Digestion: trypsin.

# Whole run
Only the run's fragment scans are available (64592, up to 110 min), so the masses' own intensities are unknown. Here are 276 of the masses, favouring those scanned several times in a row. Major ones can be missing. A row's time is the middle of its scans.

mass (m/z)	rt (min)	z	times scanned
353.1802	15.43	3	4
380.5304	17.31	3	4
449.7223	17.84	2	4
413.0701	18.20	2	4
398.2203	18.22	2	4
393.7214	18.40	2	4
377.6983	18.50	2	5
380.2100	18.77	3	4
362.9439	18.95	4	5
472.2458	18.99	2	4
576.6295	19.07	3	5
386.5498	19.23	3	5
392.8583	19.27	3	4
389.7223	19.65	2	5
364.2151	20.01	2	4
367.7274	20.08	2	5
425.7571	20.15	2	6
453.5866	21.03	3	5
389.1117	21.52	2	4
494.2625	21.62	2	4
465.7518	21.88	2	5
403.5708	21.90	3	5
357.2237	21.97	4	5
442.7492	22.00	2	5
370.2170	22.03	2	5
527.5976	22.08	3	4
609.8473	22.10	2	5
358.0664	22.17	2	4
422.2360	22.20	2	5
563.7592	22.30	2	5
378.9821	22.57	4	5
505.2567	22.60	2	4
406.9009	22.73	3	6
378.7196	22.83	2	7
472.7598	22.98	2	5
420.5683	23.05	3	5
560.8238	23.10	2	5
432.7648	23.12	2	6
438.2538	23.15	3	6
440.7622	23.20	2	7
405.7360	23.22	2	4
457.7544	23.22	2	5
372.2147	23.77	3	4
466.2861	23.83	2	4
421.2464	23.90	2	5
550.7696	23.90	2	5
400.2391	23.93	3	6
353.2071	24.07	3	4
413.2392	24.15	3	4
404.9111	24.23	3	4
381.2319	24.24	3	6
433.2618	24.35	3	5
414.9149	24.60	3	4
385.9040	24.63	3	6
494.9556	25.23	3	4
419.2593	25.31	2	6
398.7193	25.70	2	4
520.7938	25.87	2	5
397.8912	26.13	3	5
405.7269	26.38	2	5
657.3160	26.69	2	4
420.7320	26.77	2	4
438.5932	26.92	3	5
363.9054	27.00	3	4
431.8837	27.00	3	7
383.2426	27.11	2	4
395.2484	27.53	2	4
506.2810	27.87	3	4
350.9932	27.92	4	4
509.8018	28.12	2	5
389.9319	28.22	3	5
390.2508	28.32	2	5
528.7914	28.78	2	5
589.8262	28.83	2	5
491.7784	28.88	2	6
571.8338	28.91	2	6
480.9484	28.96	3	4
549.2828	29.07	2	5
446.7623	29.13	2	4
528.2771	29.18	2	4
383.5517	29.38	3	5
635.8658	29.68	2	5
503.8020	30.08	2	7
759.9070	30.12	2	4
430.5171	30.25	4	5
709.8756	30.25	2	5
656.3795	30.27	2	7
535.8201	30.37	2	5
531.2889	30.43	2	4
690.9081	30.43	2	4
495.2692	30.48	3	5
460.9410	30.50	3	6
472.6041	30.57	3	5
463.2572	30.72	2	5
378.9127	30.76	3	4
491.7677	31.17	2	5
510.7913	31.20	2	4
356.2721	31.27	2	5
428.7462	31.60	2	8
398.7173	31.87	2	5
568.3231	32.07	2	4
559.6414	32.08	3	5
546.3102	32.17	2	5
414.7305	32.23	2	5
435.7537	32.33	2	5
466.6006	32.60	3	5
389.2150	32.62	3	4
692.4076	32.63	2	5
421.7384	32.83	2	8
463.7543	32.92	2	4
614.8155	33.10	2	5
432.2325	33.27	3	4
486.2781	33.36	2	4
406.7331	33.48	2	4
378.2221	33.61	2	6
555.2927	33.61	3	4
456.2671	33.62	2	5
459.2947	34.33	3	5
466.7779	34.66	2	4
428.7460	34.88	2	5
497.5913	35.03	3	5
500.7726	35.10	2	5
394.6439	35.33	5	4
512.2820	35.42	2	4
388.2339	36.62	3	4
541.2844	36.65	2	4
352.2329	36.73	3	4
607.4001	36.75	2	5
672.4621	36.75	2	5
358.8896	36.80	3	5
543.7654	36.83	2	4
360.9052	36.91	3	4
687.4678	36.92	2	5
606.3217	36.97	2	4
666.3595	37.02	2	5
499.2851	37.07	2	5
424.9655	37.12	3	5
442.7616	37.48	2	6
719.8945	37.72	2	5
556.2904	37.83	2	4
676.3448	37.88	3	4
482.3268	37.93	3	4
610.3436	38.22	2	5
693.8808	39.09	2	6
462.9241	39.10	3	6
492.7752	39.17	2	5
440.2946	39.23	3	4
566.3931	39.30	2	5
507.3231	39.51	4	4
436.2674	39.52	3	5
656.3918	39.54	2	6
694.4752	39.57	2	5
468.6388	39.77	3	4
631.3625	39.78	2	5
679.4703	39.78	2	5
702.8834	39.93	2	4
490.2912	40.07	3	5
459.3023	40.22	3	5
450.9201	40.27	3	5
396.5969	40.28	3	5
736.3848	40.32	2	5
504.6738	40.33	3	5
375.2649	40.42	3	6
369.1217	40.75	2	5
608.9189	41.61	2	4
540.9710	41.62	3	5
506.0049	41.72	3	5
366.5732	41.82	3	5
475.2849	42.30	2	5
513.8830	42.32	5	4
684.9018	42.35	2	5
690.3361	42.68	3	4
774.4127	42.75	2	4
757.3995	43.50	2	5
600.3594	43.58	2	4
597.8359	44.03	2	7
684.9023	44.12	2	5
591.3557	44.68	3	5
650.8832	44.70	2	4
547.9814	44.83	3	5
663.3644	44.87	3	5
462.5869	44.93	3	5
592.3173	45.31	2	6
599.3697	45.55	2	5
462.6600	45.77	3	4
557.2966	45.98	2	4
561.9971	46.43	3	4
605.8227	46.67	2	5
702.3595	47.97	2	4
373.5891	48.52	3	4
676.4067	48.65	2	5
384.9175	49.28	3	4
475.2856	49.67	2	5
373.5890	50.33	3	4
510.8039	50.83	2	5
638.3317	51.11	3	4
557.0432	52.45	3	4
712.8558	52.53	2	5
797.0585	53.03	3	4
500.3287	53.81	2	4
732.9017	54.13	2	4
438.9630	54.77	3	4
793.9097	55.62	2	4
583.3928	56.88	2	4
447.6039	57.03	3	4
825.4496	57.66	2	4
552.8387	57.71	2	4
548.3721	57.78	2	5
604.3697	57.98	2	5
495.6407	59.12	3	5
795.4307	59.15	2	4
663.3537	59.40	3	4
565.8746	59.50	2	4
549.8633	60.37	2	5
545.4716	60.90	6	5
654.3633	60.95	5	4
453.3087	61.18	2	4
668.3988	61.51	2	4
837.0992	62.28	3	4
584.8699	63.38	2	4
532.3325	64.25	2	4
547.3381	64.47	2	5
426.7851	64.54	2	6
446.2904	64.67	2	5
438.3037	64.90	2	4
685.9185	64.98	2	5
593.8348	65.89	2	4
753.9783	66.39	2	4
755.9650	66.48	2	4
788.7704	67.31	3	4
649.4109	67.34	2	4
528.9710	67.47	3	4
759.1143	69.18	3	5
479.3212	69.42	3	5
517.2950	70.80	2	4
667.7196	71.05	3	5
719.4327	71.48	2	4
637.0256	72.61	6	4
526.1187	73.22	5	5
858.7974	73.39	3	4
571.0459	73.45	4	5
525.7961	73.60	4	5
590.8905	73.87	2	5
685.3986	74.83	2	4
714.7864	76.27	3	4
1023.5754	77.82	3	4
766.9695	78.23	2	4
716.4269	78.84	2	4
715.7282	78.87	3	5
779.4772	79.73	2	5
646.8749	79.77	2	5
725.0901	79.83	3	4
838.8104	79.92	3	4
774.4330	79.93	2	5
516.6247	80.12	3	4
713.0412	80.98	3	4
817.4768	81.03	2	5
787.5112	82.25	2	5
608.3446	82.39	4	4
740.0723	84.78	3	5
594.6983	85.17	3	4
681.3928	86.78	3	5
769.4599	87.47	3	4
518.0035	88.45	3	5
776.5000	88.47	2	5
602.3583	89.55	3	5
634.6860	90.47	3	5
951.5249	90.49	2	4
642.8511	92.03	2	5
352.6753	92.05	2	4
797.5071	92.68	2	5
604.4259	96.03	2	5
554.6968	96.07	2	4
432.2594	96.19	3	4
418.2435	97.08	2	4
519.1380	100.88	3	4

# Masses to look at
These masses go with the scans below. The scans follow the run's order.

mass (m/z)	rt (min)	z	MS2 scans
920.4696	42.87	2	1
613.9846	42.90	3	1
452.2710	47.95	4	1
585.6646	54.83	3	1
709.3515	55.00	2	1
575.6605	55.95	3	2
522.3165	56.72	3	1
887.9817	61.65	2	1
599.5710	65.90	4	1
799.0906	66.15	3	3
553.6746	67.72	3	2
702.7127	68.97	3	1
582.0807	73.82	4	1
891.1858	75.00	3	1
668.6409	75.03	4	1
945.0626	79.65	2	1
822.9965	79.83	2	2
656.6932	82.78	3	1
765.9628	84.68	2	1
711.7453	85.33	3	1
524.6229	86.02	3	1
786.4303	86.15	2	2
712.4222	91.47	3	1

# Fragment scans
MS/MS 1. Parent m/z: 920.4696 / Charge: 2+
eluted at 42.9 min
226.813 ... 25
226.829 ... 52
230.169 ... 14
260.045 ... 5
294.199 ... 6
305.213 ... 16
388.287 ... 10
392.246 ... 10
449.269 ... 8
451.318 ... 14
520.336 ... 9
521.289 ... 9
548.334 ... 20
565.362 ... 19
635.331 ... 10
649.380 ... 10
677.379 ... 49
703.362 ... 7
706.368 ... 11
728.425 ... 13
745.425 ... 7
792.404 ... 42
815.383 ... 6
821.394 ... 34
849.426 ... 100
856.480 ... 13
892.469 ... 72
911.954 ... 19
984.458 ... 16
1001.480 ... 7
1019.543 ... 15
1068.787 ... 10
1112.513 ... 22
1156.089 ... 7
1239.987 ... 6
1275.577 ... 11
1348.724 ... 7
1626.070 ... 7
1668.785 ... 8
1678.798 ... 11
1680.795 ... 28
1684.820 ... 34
Interpretation: [TMTpro]-SENADYQYNK[TMTpro] (0.99)
Assigned peaks: 305.213 whole tag, 392.246 b1, 451.318 y1, 521.289 b2, 548.334 y2-NH3, 565.362 y2, 635.331 b3, 706.368 b4, 728.425 y3, 821.394 b5, 856.480 y4, 911.954 parent-NH3^2, 984.458 b6, 1019.543 y5, 1112.513 b7, 1275.577 b8

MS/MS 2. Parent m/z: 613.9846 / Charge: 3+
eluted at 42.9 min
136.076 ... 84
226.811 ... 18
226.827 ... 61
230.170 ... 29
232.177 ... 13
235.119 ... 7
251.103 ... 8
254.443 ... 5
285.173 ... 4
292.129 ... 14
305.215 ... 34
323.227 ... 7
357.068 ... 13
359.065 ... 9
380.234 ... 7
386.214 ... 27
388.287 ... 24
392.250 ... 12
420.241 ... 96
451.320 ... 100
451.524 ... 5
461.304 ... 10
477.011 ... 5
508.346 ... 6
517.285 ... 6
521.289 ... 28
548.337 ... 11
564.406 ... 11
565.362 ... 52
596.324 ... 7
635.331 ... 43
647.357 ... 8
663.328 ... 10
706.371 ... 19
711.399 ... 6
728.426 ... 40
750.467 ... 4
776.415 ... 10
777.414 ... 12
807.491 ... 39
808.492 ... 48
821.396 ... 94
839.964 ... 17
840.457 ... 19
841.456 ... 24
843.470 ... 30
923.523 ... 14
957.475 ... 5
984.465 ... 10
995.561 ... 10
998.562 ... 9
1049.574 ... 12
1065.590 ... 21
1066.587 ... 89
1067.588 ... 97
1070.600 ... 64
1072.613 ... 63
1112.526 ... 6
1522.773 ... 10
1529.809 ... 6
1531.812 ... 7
The same neutral mass as scan 1, at another charge and at about the same time. Recurring here: that scan's b3, b4, b5, b6, b7, y1, y2 and y3.
Interpretation: [TMTpro]-SENADYQYNK[TMTpro] (0.99)
Assigned peaks: 136.076 imm(Y), 305.215 whole tag, 392.250 b1, 451.320 y1, 521.289 b2, 548.337 y2-NH3, 565.362 y2, 635.331 b3, 706.371 b4, 711.399 y3-NH3, 728.426 y3, 821.396 b5, 984.465 b6, 1112.526 b7

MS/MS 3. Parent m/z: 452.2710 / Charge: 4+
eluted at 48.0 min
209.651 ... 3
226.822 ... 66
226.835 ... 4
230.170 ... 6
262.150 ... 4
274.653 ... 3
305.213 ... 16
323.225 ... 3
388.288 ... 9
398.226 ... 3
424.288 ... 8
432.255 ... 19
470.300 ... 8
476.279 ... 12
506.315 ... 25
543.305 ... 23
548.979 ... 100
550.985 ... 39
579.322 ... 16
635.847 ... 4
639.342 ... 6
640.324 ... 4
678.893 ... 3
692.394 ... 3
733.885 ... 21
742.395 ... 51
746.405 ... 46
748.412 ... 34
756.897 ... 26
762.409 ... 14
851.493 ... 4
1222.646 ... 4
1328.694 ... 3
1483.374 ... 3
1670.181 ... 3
Interpretation: [TMTpro]-GNYRK[TMTpro]FGLSR (0.90)
Assigned peaks: 262.150 y2, 305.213 whole tag, 398.226 b4^2, 432.255 y4, 476.279 b2, 506.315 y6^2, 579.322 y5, 639.342 b3, 678.893 b6-H2O^2

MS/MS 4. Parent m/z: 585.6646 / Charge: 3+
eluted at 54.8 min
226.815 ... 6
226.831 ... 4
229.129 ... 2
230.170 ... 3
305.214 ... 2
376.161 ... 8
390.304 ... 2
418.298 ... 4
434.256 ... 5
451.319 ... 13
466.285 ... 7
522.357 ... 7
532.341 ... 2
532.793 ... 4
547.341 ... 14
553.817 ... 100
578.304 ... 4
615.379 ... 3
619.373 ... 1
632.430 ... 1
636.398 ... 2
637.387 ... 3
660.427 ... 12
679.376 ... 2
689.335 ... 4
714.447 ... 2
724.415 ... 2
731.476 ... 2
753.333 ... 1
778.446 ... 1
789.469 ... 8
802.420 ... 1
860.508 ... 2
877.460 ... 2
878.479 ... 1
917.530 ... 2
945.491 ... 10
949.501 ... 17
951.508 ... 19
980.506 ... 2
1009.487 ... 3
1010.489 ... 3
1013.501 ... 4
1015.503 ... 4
Interpretation: [TMTpro]-ELIEAGNSN[Deamidated]AK[TMTpro] (0.75) / [TMTpro]-ELIEAGN[Deamidated]SNAK[TMTpro] (0.15)
Assigned peaks (top candidate): 305.214 whole tag, 434.256 b1, 451.319 y1, 522.357 y2, 547.341 b2, 619.373 y3-H2O, 632.430 a3, 637.387 y3, 660.427 b3, 724.415 y4, 789.469 b4, 860.508 b5, 877.460 y6-H2O, 917.530 b6, 949.501 y7-NH3

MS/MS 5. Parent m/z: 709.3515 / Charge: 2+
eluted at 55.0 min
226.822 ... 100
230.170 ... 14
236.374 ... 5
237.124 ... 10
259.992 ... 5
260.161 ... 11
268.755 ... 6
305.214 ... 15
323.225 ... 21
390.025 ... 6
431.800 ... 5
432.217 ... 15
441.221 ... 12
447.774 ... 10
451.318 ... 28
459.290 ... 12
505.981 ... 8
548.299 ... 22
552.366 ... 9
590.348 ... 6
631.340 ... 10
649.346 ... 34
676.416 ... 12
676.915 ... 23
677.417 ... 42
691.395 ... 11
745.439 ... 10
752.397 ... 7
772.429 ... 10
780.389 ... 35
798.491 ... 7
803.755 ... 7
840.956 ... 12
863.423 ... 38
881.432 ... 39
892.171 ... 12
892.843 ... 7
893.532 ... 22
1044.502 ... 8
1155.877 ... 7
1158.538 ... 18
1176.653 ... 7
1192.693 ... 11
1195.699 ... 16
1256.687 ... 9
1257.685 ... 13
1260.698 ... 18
Interpretation: [TMTpro]-NETMTYNIQ (0.99)
Assigned peaks: 260.161 y2, 305.214 whole tag, 548.299 b2, 631.340 b3-H2O, 649.346 b3, 752.397 a4, 780.389 b4, 863.423 b5-H2O, 881.432 b5, 1044.502 b6, 1158.538 b7

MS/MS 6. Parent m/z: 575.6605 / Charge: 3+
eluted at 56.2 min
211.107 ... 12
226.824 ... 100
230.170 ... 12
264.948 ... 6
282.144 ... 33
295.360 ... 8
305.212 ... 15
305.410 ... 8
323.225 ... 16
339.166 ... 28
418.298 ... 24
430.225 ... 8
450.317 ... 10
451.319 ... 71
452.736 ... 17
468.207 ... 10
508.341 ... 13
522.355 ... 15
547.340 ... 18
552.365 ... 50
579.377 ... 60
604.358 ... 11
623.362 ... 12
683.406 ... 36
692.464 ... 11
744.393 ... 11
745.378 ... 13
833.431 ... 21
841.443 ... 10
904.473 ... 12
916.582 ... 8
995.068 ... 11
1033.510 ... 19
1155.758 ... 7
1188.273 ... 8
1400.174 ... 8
Interpretation: [TMTpro]-LEGNN[Deamidated]AELGAK[TMTpro] (0.60) / [TMTpro]-LEGN[Deamidated]NAELGAK[TMTpro] (0.40)
Assigned peaks (top candidate): 305.212 whole tag, 418.298 b1, 451.319 y1, 522.355 y2, 547.340 b2, 579.377 y3, 604.358 b3, 692.464 y4, 833.431 b5, 904.473 b6, 1033.510 b7

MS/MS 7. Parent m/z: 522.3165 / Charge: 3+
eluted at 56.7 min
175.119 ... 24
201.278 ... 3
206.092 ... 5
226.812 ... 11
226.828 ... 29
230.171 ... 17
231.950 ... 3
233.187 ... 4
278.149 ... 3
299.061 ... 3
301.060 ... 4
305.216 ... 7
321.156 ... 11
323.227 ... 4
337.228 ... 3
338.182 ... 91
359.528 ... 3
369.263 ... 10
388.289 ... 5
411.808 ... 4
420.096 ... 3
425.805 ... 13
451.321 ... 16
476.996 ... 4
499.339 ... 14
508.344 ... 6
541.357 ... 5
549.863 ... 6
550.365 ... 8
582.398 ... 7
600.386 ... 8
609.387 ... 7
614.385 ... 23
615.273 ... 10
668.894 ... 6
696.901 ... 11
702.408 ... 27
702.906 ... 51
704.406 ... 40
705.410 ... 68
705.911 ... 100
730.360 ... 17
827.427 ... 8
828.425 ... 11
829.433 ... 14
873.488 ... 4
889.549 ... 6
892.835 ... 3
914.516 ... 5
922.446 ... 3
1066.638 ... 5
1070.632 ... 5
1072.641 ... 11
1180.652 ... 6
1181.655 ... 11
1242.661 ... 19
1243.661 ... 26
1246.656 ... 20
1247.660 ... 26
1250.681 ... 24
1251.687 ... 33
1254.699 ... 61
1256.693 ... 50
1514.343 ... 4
Interpretation: [TMTpro]-K[TMTpro]IFTEYR (0.99)
Assigned peaks: 175.119 y1, 305.216 whole tag, 321.156 y2-NH3, 338.182 y2, 369.263 b1^2, 425.805 b2^2, 499.339 b3^2, 549.863 b4^2, 614.385 b5^2, 828.425 y6

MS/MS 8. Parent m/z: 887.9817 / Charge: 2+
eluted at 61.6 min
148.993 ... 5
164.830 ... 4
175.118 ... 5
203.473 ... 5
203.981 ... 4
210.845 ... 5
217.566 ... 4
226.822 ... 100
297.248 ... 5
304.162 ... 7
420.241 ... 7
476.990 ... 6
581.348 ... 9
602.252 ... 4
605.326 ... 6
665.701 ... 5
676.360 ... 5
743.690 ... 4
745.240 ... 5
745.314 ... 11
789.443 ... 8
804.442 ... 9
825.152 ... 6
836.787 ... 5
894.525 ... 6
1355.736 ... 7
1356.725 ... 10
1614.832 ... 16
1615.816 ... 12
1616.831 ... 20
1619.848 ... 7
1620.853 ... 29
Interpretation: [TMTpro]-DGQALQLQLAEER (0.90)
Assigned peaks: 175.118 y1, 304.162 y2, 420.241 b1, 605.326 b3, 676.360 b4, 789.443 b5, 1355.736 y12

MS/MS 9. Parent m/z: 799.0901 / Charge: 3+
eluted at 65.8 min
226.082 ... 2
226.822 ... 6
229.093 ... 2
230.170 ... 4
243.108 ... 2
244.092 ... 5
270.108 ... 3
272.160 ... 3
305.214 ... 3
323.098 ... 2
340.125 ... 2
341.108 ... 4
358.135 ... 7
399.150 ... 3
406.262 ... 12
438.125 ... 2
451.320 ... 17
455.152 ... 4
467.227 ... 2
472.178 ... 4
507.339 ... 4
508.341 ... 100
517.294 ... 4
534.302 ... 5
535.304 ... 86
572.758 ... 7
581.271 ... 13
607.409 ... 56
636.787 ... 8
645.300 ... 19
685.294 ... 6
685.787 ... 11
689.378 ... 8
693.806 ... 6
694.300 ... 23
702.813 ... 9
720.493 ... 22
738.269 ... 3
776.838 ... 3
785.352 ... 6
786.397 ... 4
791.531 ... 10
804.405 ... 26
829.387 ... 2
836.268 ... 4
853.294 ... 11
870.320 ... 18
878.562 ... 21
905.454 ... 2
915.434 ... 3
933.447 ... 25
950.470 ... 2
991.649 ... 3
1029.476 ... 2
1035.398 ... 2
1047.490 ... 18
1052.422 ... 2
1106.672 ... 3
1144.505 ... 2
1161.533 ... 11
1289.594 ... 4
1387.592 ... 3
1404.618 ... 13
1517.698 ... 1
Interpretation: [TMTpro]-TEPGDENNQDISALVGK[TMTpro] (0.99)
Assigned peaks: 226.082 EN-H2O internal, 229.093 NN internal, 243.108 NQ internal, 244.092 EN internal, 270.108 PGD internal, 272.160 ISA internal, 305.214 whole tag, 340.125 ENN-H2O internal, 358.135 ENN internal, 399.150 EPGD internal, 406.262 b1, 451.320 y1, 472.178 NNQD internal, 508.341 y2, 517.294 b2-H2O, 535.304 b2, 607.409 y3, 689.378 b4, 720.493 y4, 786.397 b5-H2O, 791.531 y5, 804.405 b5, 878.562 y6, 905.454 a6, 915.434 b6-H2O, 933.447 b6, 991.649 y7, 1029.476 b7-H2O, 1047.490 b7, 1106.672 y8, 1144.505 b8-NH3, 1161.533 b8, 1289.594 b9, 1387.592 b10-NH3, 1404.618 b10, 1517.698 b11

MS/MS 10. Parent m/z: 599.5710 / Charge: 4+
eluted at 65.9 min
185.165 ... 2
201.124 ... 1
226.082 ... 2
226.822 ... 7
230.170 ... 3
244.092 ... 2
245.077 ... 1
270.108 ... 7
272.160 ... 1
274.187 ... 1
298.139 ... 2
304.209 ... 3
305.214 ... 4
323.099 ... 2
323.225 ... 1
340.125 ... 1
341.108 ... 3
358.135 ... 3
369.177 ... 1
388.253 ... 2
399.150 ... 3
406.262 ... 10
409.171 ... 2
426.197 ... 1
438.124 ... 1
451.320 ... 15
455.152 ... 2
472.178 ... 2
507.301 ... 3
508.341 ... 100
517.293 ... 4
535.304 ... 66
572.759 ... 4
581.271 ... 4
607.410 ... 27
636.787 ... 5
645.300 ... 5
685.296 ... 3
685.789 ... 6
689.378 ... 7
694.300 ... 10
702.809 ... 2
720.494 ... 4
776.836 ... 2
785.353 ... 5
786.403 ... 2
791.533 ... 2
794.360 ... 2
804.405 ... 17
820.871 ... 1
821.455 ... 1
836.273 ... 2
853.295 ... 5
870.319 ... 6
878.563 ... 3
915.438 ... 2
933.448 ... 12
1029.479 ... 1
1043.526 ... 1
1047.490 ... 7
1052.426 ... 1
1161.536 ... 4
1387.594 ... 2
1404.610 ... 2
The same neutral mass as scan 9, in a different charge state and at about the same time. Recurring here: scan 9's b8, b10, y1, y2, y3, y4, y5 and y6.
Interpretation: [TMTpro]-TEPGDENNQDISALVGK[TMTpro] (0.99)
Assigned peaks: 201.124 IS internal, 226.082 EN-H2O internal, 244.092 EN internal, 245.077 DE internal, 270.108 PGD internal, 272.160 ISA internal, 304.209 y3^2, 305.214 whole tag, 340.125 ENN-H2O internal, 358.135 ENN internal, 399.150 EPGD internal, 406.262 b1, 451.320 y1, 472.178 NNQD internal, 508.341 y2, 517.293 b2-H2O, 535.304 b2, 607.410 y3, 689.378 b4, 720.494 y4, 786.403 b5-H2O, 791.533 y5, 804.405 b5, 878.563 y6, 915.438 b6-H2O, 933.448 b6, 1029.479 b7-H2O, 1047.490 b7, 1161.536 b8, 1387.594 b10-NH3, 1404.610 b10

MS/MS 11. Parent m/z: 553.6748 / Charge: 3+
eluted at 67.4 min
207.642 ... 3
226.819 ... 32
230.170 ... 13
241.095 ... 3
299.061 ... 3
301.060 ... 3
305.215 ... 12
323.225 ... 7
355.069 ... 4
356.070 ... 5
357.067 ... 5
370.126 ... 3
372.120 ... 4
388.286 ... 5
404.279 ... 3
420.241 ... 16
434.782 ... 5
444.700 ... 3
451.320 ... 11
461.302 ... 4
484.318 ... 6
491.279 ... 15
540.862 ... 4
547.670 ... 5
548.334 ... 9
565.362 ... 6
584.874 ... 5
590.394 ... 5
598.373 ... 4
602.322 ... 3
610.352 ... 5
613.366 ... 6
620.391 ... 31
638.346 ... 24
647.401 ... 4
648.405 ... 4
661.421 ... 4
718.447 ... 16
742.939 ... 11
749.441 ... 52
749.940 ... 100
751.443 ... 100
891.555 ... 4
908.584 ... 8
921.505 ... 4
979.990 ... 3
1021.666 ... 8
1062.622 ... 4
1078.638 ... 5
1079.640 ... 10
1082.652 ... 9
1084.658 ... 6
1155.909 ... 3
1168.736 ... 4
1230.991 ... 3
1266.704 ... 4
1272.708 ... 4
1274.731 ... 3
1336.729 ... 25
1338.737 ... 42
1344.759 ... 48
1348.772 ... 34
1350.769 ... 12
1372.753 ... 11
Interpretation: [TMTpro]-DAFLTSLK[TMTpro]R (0.99)
Assigned peaks: 305.215 whole tag, 420.241 b1, 491.279 b2, 547.670 parent-H2O^3, 584.874 y7^2, 590.394 y2-NH3, 610.352 a3, 620.391 y8^2, 638.346 b3, 891.555 y5-NH3, 908.584 y5, 921.505 b6-H2O, 1021.666 y6, 1168.736 y7

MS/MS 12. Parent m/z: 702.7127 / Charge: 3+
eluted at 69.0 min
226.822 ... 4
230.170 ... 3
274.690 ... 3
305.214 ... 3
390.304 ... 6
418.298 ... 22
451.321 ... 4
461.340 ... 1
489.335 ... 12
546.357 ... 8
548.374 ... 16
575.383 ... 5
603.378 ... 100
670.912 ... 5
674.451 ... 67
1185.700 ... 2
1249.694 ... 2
Interpretation: GGDTVTLNETDLTQIPK[TMTpro] (0.60) / something else (0.40)
Assigned peaks: 274.690 y2^2, 305.214 whole tag, 451.321 y1, 548.374 y2

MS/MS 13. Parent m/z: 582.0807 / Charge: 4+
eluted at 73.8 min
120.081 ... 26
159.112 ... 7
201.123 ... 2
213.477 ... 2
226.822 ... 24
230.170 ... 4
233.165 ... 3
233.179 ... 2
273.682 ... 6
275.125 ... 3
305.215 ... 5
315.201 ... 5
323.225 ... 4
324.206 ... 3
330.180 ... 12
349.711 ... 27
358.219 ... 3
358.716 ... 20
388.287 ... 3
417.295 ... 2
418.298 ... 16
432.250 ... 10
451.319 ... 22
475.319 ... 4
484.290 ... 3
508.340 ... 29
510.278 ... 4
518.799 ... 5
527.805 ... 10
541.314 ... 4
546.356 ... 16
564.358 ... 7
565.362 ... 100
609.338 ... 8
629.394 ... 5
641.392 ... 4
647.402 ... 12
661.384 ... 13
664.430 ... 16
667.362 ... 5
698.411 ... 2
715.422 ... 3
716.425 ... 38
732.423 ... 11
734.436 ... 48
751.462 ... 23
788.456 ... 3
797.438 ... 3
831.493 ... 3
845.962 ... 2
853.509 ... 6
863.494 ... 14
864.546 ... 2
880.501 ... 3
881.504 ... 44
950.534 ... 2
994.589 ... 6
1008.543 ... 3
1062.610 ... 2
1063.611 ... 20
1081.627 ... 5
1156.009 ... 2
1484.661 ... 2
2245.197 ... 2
Interpretation: unknown
Several fragments fit a peptide of similar m/z: [TMTpro]-IQTSFISVGGK[TMTpro], charge 3, m/z 582.35; its peaks: 451.319 y1, 508.340 y2, 546.356 b2, 565.362 y3, 647.402 b3, 664.430 y4, 734.436 b4, 751.462 y5, 864.546 y6, 881.504 b5, 994.589 b6, 1081.627 b7

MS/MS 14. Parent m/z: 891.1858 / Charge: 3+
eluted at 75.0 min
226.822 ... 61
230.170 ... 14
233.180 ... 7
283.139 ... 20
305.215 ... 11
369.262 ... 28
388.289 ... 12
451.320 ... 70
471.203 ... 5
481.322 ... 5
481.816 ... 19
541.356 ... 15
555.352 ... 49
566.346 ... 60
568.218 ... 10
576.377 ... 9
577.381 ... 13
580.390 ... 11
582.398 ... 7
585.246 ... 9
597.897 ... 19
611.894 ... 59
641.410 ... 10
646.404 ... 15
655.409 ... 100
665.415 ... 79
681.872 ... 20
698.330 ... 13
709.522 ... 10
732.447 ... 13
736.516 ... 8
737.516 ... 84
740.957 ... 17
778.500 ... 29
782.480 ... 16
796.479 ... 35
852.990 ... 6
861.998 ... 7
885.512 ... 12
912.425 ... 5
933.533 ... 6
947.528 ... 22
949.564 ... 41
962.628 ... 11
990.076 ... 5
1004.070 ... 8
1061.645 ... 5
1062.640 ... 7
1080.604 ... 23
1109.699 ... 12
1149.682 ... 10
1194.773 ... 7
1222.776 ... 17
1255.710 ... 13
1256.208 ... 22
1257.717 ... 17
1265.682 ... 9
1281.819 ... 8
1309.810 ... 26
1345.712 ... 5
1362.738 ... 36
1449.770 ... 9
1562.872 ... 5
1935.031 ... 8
Interpretation: [TMTpro]-K[TMTpro]PQFLSPGQMGNIVDK[TMTpro] (0.99)
Assigned peaks: 283.139 PGQ internal, 305.215 whole tag, 369.262 b1^2, 451.320 y1, 471.203 PGQMG internal, 481.816 b3^2, 555.352 b4^2, 566.346 y2, 585.246 PGQMGN internal, 611.894 b5^2, 646.404 b6-H2O^2, 655.409 b6^2, 665.415 y3, 681.872 y10^2, 709.522 a1, 732.447 b8^2, 737.516 b1, 778.500 y4, 796.479 b9^2, 852.990 b10-H2O^2, 861.998 b10^2, 885.512 parent-NH3^3, 947.528 b12^2, 949.564 y6, 962.628 b3, 1004.070 b13^2, 1080.604 y7, 1109.699 b4, 1222.776 b5, 1265.682 y9, 1281.819 a6, 1309.810 b6, 1345.712 y10-NH3, 1362.738 y10, 1449.770 y11, 1935.031 y15

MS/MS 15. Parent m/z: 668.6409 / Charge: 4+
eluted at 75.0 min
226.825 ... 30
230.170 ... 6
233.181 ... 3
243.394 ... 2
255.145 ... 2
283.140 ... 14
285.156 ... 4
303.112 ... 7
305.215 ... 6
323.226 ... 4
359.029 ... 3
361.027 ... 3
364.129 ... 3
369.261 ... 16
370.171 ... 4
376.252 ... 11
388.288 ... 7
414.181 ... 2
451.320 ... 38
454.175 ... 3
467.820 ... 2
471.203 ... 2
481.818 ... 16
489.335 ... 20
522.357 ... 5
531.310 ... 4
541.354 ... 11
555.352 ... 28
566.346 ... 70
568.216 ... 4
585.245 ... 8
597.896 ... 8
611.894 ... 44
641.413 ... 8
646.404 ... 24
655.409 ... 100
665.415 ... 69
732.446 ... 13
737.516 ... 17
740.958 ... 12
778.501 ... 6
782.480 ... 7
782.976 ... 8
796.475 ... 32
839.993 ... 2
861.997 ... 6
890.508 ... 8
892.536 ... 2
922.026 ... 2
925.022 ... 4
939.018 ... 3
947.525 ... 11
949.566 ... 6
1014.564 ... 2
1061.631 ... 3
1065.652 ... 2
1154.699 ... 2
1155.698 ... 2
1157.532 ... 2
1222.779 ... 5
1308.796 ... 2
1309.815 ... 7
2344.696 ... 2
Same neutral mass as scan 14, in a different charge state and at about the same time. Recurring here: that scan's b9^2, b10^2, b12^2, y1, y2, y3, y4 and y6.
Interpretation: [TMTpro]-K[TMTpro]PQFLSPGQMGNIVDK[TMTpro] (0.99)
Assigned peaks: 283.140 PGQ internal, 285.156 GNI internal, 303.112 MGN internal, 305.215 whole tag, 369.261 b1^2, 370.171 SPGQ internal, 414.181 PGQM internal, 451.320 y1, 471.203 PGQMG internal, 481.818 b3^2, 555.352 b4^2, 566.346 y2, 585.245 PGQMGN internal, 611.894 b5^2, 646.404 b6-H2O^2, 655.409 b6^2, 665.415 y3, 732.446 b8^2, 737.516 b1, 778.501 y4, 796.475 b9^2, 861.997 b10^2, 890.508 b11^2, 892.536 y5, 939.018 b12-NH3^2, 947.525 b12^2, 949.566 y6, 1222.779 b5, 1309.815 b6

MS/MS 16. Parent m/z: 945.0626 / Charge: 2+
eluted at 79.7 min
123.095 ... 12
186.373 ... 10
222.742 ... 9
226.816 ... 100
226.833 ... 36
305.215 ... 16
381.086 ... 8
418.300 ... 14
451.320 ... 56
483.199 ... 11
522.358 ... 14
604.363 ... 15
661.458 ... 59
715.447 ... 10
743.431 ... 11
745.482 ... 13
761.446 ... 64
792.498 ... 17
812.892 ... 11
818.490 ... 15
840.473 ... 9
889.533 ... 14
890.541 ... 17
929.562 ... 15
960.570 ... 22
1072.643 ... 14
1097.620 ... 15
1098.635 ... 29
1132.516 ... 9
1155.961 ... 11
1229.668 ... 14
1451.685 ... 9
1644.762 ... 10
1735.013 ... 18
Interpretation: [TMTpro]-LADTIAAHMPLK[TMTpro] (0.99)
Assigned peaks: 305.215 whole tag, 418.300 b1, 451.320 y1, 604.363 b3, 661.458 y3, 792.498 y4, 818.490 b5, 889.533 b6, 929.562 y5, 960.570 b7, 1097.620 b8

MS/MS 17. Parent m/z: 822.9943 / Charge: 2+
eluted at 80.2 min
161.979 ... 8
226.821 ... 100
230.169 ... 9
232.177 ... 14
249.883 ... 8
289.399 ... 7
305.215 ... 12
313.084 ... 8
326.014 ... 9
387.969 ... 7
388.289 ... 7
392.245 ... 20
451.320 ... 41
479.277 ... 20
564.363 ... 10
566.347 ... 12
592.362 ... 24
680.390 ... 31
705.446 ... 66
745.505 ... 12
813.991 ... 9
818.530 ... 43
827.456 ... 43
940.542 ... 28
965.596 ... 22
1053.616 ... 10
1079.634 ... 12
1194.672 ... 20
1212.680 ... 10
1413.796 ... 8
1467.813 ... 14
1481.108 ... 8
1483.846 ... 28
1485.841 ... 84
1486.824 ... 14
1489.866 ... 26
Interpretation: [TMTpro]-SSLLLFNDK[TMTpro] (0.99)
Assigned peaks: 305.215 whole tag, 392.245 b1, 451.320 y1, 479.277 b2, 564.363 a3, 566.347 y2, 592.362 b3, 680.390 y3, 705.446 b4, 813.991 parent-H2O^2, 818.530 b5, 827.456 y4, 940.542 y5, 965.596 b6, 1053.616 y6, 1079.634 b7, 1194.672 b8

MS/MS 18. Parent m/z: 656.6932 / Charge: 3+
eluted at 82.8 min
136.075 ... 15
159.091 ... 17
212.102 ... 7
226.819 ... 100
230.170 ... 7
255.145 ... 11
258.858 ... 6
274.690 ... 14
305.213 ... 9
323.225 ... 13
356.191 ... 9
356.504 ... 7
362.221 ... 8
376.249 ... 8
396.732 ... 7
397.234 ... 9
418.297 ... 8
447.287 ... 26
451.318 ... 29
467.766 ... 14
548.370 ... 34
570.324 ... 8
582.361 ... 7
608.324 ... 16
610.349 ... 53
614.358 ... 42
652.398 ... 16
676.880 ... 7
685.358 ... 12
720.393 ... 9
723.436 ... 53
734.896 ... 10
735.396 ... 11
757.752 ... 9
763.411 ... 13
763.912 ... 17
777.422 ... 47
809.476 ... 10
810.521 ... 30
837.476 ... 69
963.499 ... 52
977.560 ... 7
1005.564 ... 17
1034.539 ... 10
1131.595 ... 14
Interpretation: [TMTpro]-AAYLNPAWYGAITPR (0.99)
Assigned peaks: 136.075 imm(Y), 159.091 imm(W), 212.102 NP internal, 255.145 y2-NH3, 305.213 whole tag, 356.191 y3-NH3, 376.249 b1, 447.287 b2, 610.349 b3, 614.358 y6, 723.436 b4, 777.422 y7, 809.476 a5, 837.476 b5, 963.499 y8, 1005.564 b7, 1034.539 y9, 1131.595 y10

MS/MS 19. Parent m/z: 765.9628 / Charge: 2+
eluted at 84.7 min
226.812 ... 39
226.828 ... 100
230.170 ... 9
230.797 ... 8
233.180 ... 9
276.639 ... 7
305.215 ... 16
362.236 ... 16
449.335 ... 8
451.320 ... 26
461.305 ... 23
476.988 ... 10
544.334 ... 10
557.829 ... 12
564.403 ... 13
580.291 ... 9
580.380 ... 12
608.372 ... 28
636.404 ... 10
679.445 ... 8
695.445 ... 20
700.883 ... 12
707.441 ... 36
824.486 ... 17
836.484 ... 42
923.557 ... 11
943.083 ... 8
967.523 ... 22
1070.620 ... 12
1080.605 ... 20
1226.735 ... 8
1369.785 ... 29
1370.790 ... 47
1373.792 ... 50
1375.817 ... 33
Interpretation: [TMTpro]-GVFVEMLK[TMTpro] (0.99)
Assigned peaks: 305.215 whole tag, 362.236 b1, 451.320 y1, 461.305 b2, 564.403 y2, 580.380 a3, 608.372 b3, 679.445 a4, 695.445 y3, 707.441 b4, 824.486 y4, 836.484 b5, 923.557 y5, 967.523 b6, 1070.620 y6, 1080.605 b7

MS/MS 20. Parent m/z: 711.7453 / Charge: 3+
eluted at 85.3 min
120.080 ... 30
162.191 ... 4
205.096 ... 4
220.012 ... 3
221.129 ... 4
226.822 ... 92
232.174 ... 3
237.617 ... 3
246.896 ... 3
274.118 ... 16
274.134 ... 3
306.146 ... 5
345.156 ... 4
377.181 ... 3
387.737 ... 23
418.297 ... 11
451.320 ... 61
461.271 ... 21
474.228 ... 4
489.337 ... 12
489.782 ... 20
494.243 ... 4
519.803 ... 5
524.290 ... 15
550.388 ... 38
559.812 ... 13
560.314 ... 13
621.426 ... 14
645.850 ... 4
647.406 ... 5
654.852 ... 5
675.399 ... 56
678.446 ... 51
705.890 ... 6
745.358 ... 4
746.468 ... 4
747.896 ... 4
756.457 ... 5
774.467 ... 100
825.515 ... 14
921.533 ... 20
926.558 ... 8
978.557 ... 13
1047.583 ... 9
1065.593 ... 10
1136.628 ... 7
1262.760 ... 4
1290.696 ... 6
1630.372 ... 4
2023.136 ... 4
Interpretation: [TMTpro]-LAGEVFGSAATFGAVK[TMTpro] (0.99)
Assigned peaks: 120.080 imm(F), 205.096 FG internal, 306.146 TFG internal, 377.181 ATFG internal, 418.297 b1, 451.320 y1, 489.337 b2, 550.388 y2, 621.426 y3, 647.406 a4, 675.399 b4, 678.446 y4, 746.468 a5, 756.457 b5-H2O, 774.467 b5, 825.515 y5, 921.533 b6, 926.558 y6, 978.557 b7, 1047.583 b8-H2O, 1065.593 b8, 1136.628 b9, 1290.696 b11-H2O

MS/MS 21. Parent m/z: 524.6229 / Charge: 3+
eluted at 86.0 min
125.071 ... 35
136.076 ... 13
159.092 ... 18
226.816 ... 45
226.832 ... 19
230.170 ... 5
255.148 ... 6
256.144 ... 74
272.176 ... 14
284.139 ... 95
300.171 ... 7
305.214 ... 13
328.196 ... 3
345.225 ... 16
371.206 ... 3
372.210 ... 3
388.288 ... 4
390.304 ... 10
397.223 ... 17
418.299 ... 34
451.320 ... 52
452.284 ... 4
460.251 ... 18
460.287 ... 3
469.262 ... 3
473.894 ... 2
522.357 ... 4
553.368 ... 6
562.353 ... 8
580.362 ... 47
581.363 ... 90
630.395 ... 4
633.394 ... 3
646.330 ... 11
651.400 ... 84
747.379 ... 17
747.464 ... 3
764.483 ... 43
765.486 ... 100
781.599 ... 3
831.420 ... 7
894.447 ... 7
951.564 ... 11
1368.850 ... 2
Interpretation: [TMTpro]-LYPFTWDAVR (0.99)
Assigned peaks: 136.076 imm(Y), 159.092 imm(W), 305.214 whole tag, 328.196 y3-NH3, 345.225 y3, 390.304 a1, 418.299 b1, 460.251 y4, 553.368 a2, 581.363 b2, 646.330 y5, 747.379 y6, 894.447 y7

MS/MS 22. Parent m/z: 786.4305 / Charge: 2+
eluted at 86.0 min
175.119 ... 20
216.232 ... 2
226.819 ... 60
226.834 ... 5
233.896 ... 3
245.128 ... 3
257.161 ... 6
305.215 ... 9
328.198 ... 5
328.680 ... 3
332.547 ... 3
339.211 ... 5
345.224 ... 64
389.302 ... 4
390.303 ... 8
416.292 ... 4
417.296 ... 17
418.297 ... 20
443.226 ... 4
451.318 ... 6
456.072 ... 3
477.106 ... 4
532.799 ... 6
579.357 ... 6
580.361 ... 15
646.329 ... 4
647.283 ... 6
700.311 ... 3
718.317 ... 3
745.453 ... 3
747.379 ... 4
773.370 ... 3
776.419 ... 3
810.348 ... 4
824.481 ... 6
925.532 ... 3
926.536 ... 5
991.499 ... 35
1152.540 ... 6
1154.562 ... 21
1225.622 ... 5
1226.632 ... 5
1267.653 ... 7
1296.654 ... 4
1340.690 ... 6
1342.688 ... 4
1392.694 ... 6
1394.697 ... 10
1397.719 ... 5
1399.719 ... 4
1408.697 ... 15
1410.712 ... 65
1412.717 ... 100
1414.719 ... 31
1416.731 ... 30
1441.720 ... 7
Same neutral mass as scan 21, in a different charge state and at about the same time. Recurring here: that scan's b1, y3, y5 and y6.
Interpretation: [TMTpro]-LYPFTWDAVR (0.99)
Assigned peaks: 175.119 y1, 257.161 y2-NH3, 305.215 whole tag, 328.198 y3-NH3, 345.224 y3, 390.303 a1, 418.297 b1, 443.226 y4-NH3, 646.329 y5, 647.283 PFTWD internal, 718.317 PFTWDA internal, 747.379 y6, 926.536 b5, 991.499 y8, 1154.562 y9

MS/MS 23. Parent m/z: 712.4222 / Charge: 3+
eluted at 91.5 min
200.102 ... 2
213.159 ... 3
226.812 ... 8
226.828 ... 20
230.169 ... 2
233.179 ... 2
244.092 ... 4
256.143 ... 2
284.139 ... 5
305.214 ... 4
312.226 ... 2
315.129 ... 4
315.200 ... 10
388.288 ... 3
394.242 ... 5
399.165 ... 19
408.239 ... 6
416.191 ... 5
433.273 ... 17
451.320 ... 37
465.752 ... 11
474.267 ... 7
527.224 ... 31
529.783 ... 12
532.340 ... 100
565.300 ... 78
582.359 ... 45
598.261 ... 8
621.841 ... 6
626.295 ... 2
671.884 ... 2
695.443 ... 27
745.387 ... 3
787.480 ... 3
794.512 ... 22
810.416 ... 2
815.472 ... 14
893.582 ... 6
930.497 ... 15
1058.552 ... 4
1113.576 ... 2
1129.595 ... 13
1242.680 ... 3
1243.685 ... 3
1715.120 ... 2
Interpretation: [TMTpro]-QVPWDQALVVIMK[TMTpro] (0.99)
Assigned peaks: 200.102 QA internal, 213.159 LV internal, 244.092 DQ internal, 256.143 PW-CO internal, 284.139 PW internal, 305.214 whole tag, 312.226 LVV internal, 315.129 DQA internal, 399.165 PWD internal, 433.273 b1, 451.320 y1, 527.224 PWDQ internal, 532.340 b2, 582.359 y2, 598.261 PWDQA internal, 695.443 y3, 787.480 a4, 794.512 y4, 815.472 b4, 893.582 y5, 930.497 b5, 1058.552 b6, 1129.595 b7, 1242.680 b8, 1243.685 b8 isotope

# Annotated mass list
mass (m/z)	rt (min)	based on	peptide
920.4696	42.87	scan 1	[TMTpro]-SENADYQYNK[TMTpro]
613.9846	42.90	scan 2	[TMTpro]-SENADYQYNK[TMTpro]
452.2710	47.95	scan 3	[TMTpro]-GNYRK[TMTpro]FGLSR
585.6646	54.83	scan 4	[TMTpro]-ELIEAGNSN[Deamidated]AK[TMTpro] (site uncertain)
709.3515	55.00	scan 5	[TMTpro]-NETMTYNIQ
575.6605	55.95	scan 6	[TMTpro]-LEGNN[Deamidated]AELGAK[TMTpro] (site uncertain)
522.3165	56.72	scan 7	[TMTpro]-K[TMTpro]IFTEYR
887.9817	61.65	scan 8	[TMTpro]-DGQALQLQLAEER
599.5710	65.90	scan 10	[TMTpro]-TEPGDENNQDISALVGK[TMTpro]
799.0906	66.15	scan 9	[TMTpro]-TEPGDENNQDISALVGK[TMTpro]
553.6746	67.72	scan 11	[TMTpro]-DAFLTSLK[TMTpro]R
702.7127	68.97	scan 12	GGDTVTLNETDLTQIPK[TMTpro] (uncertain)
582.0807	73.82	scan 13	unknown
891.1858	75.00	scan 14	[TMTpro]-K[TMTpro]PQFLSPGQMGNIVDK[TMTpro]
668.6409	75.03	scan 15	[TMTpro]-K[TMTpro]PQFLSPGQMGNIVDK[TMTpro]
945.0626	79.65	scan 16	[TMTpro]-LADTIAAHMPLK[TMTpro]
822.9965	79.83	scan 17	[TMTpro]-SSLLLFNDK[TMTpro]
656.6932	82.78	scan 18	[TMTpro]-AAYLNPAWYGAITPR
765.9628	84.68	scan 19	[TMTpro]-GVFVEMLK[TMTpro]
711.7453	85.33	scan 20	[TMTpro]-LAGEVFGSAATFGAVK[TMTpro]
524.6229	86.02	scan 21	[TMTpro]-LYPFTWDAVR
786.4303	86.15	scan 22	[TMTpro]-LYPFTWDAVR
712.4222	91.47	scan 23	[TMTpro]-QVPWDQALVVIMK[TMTpro]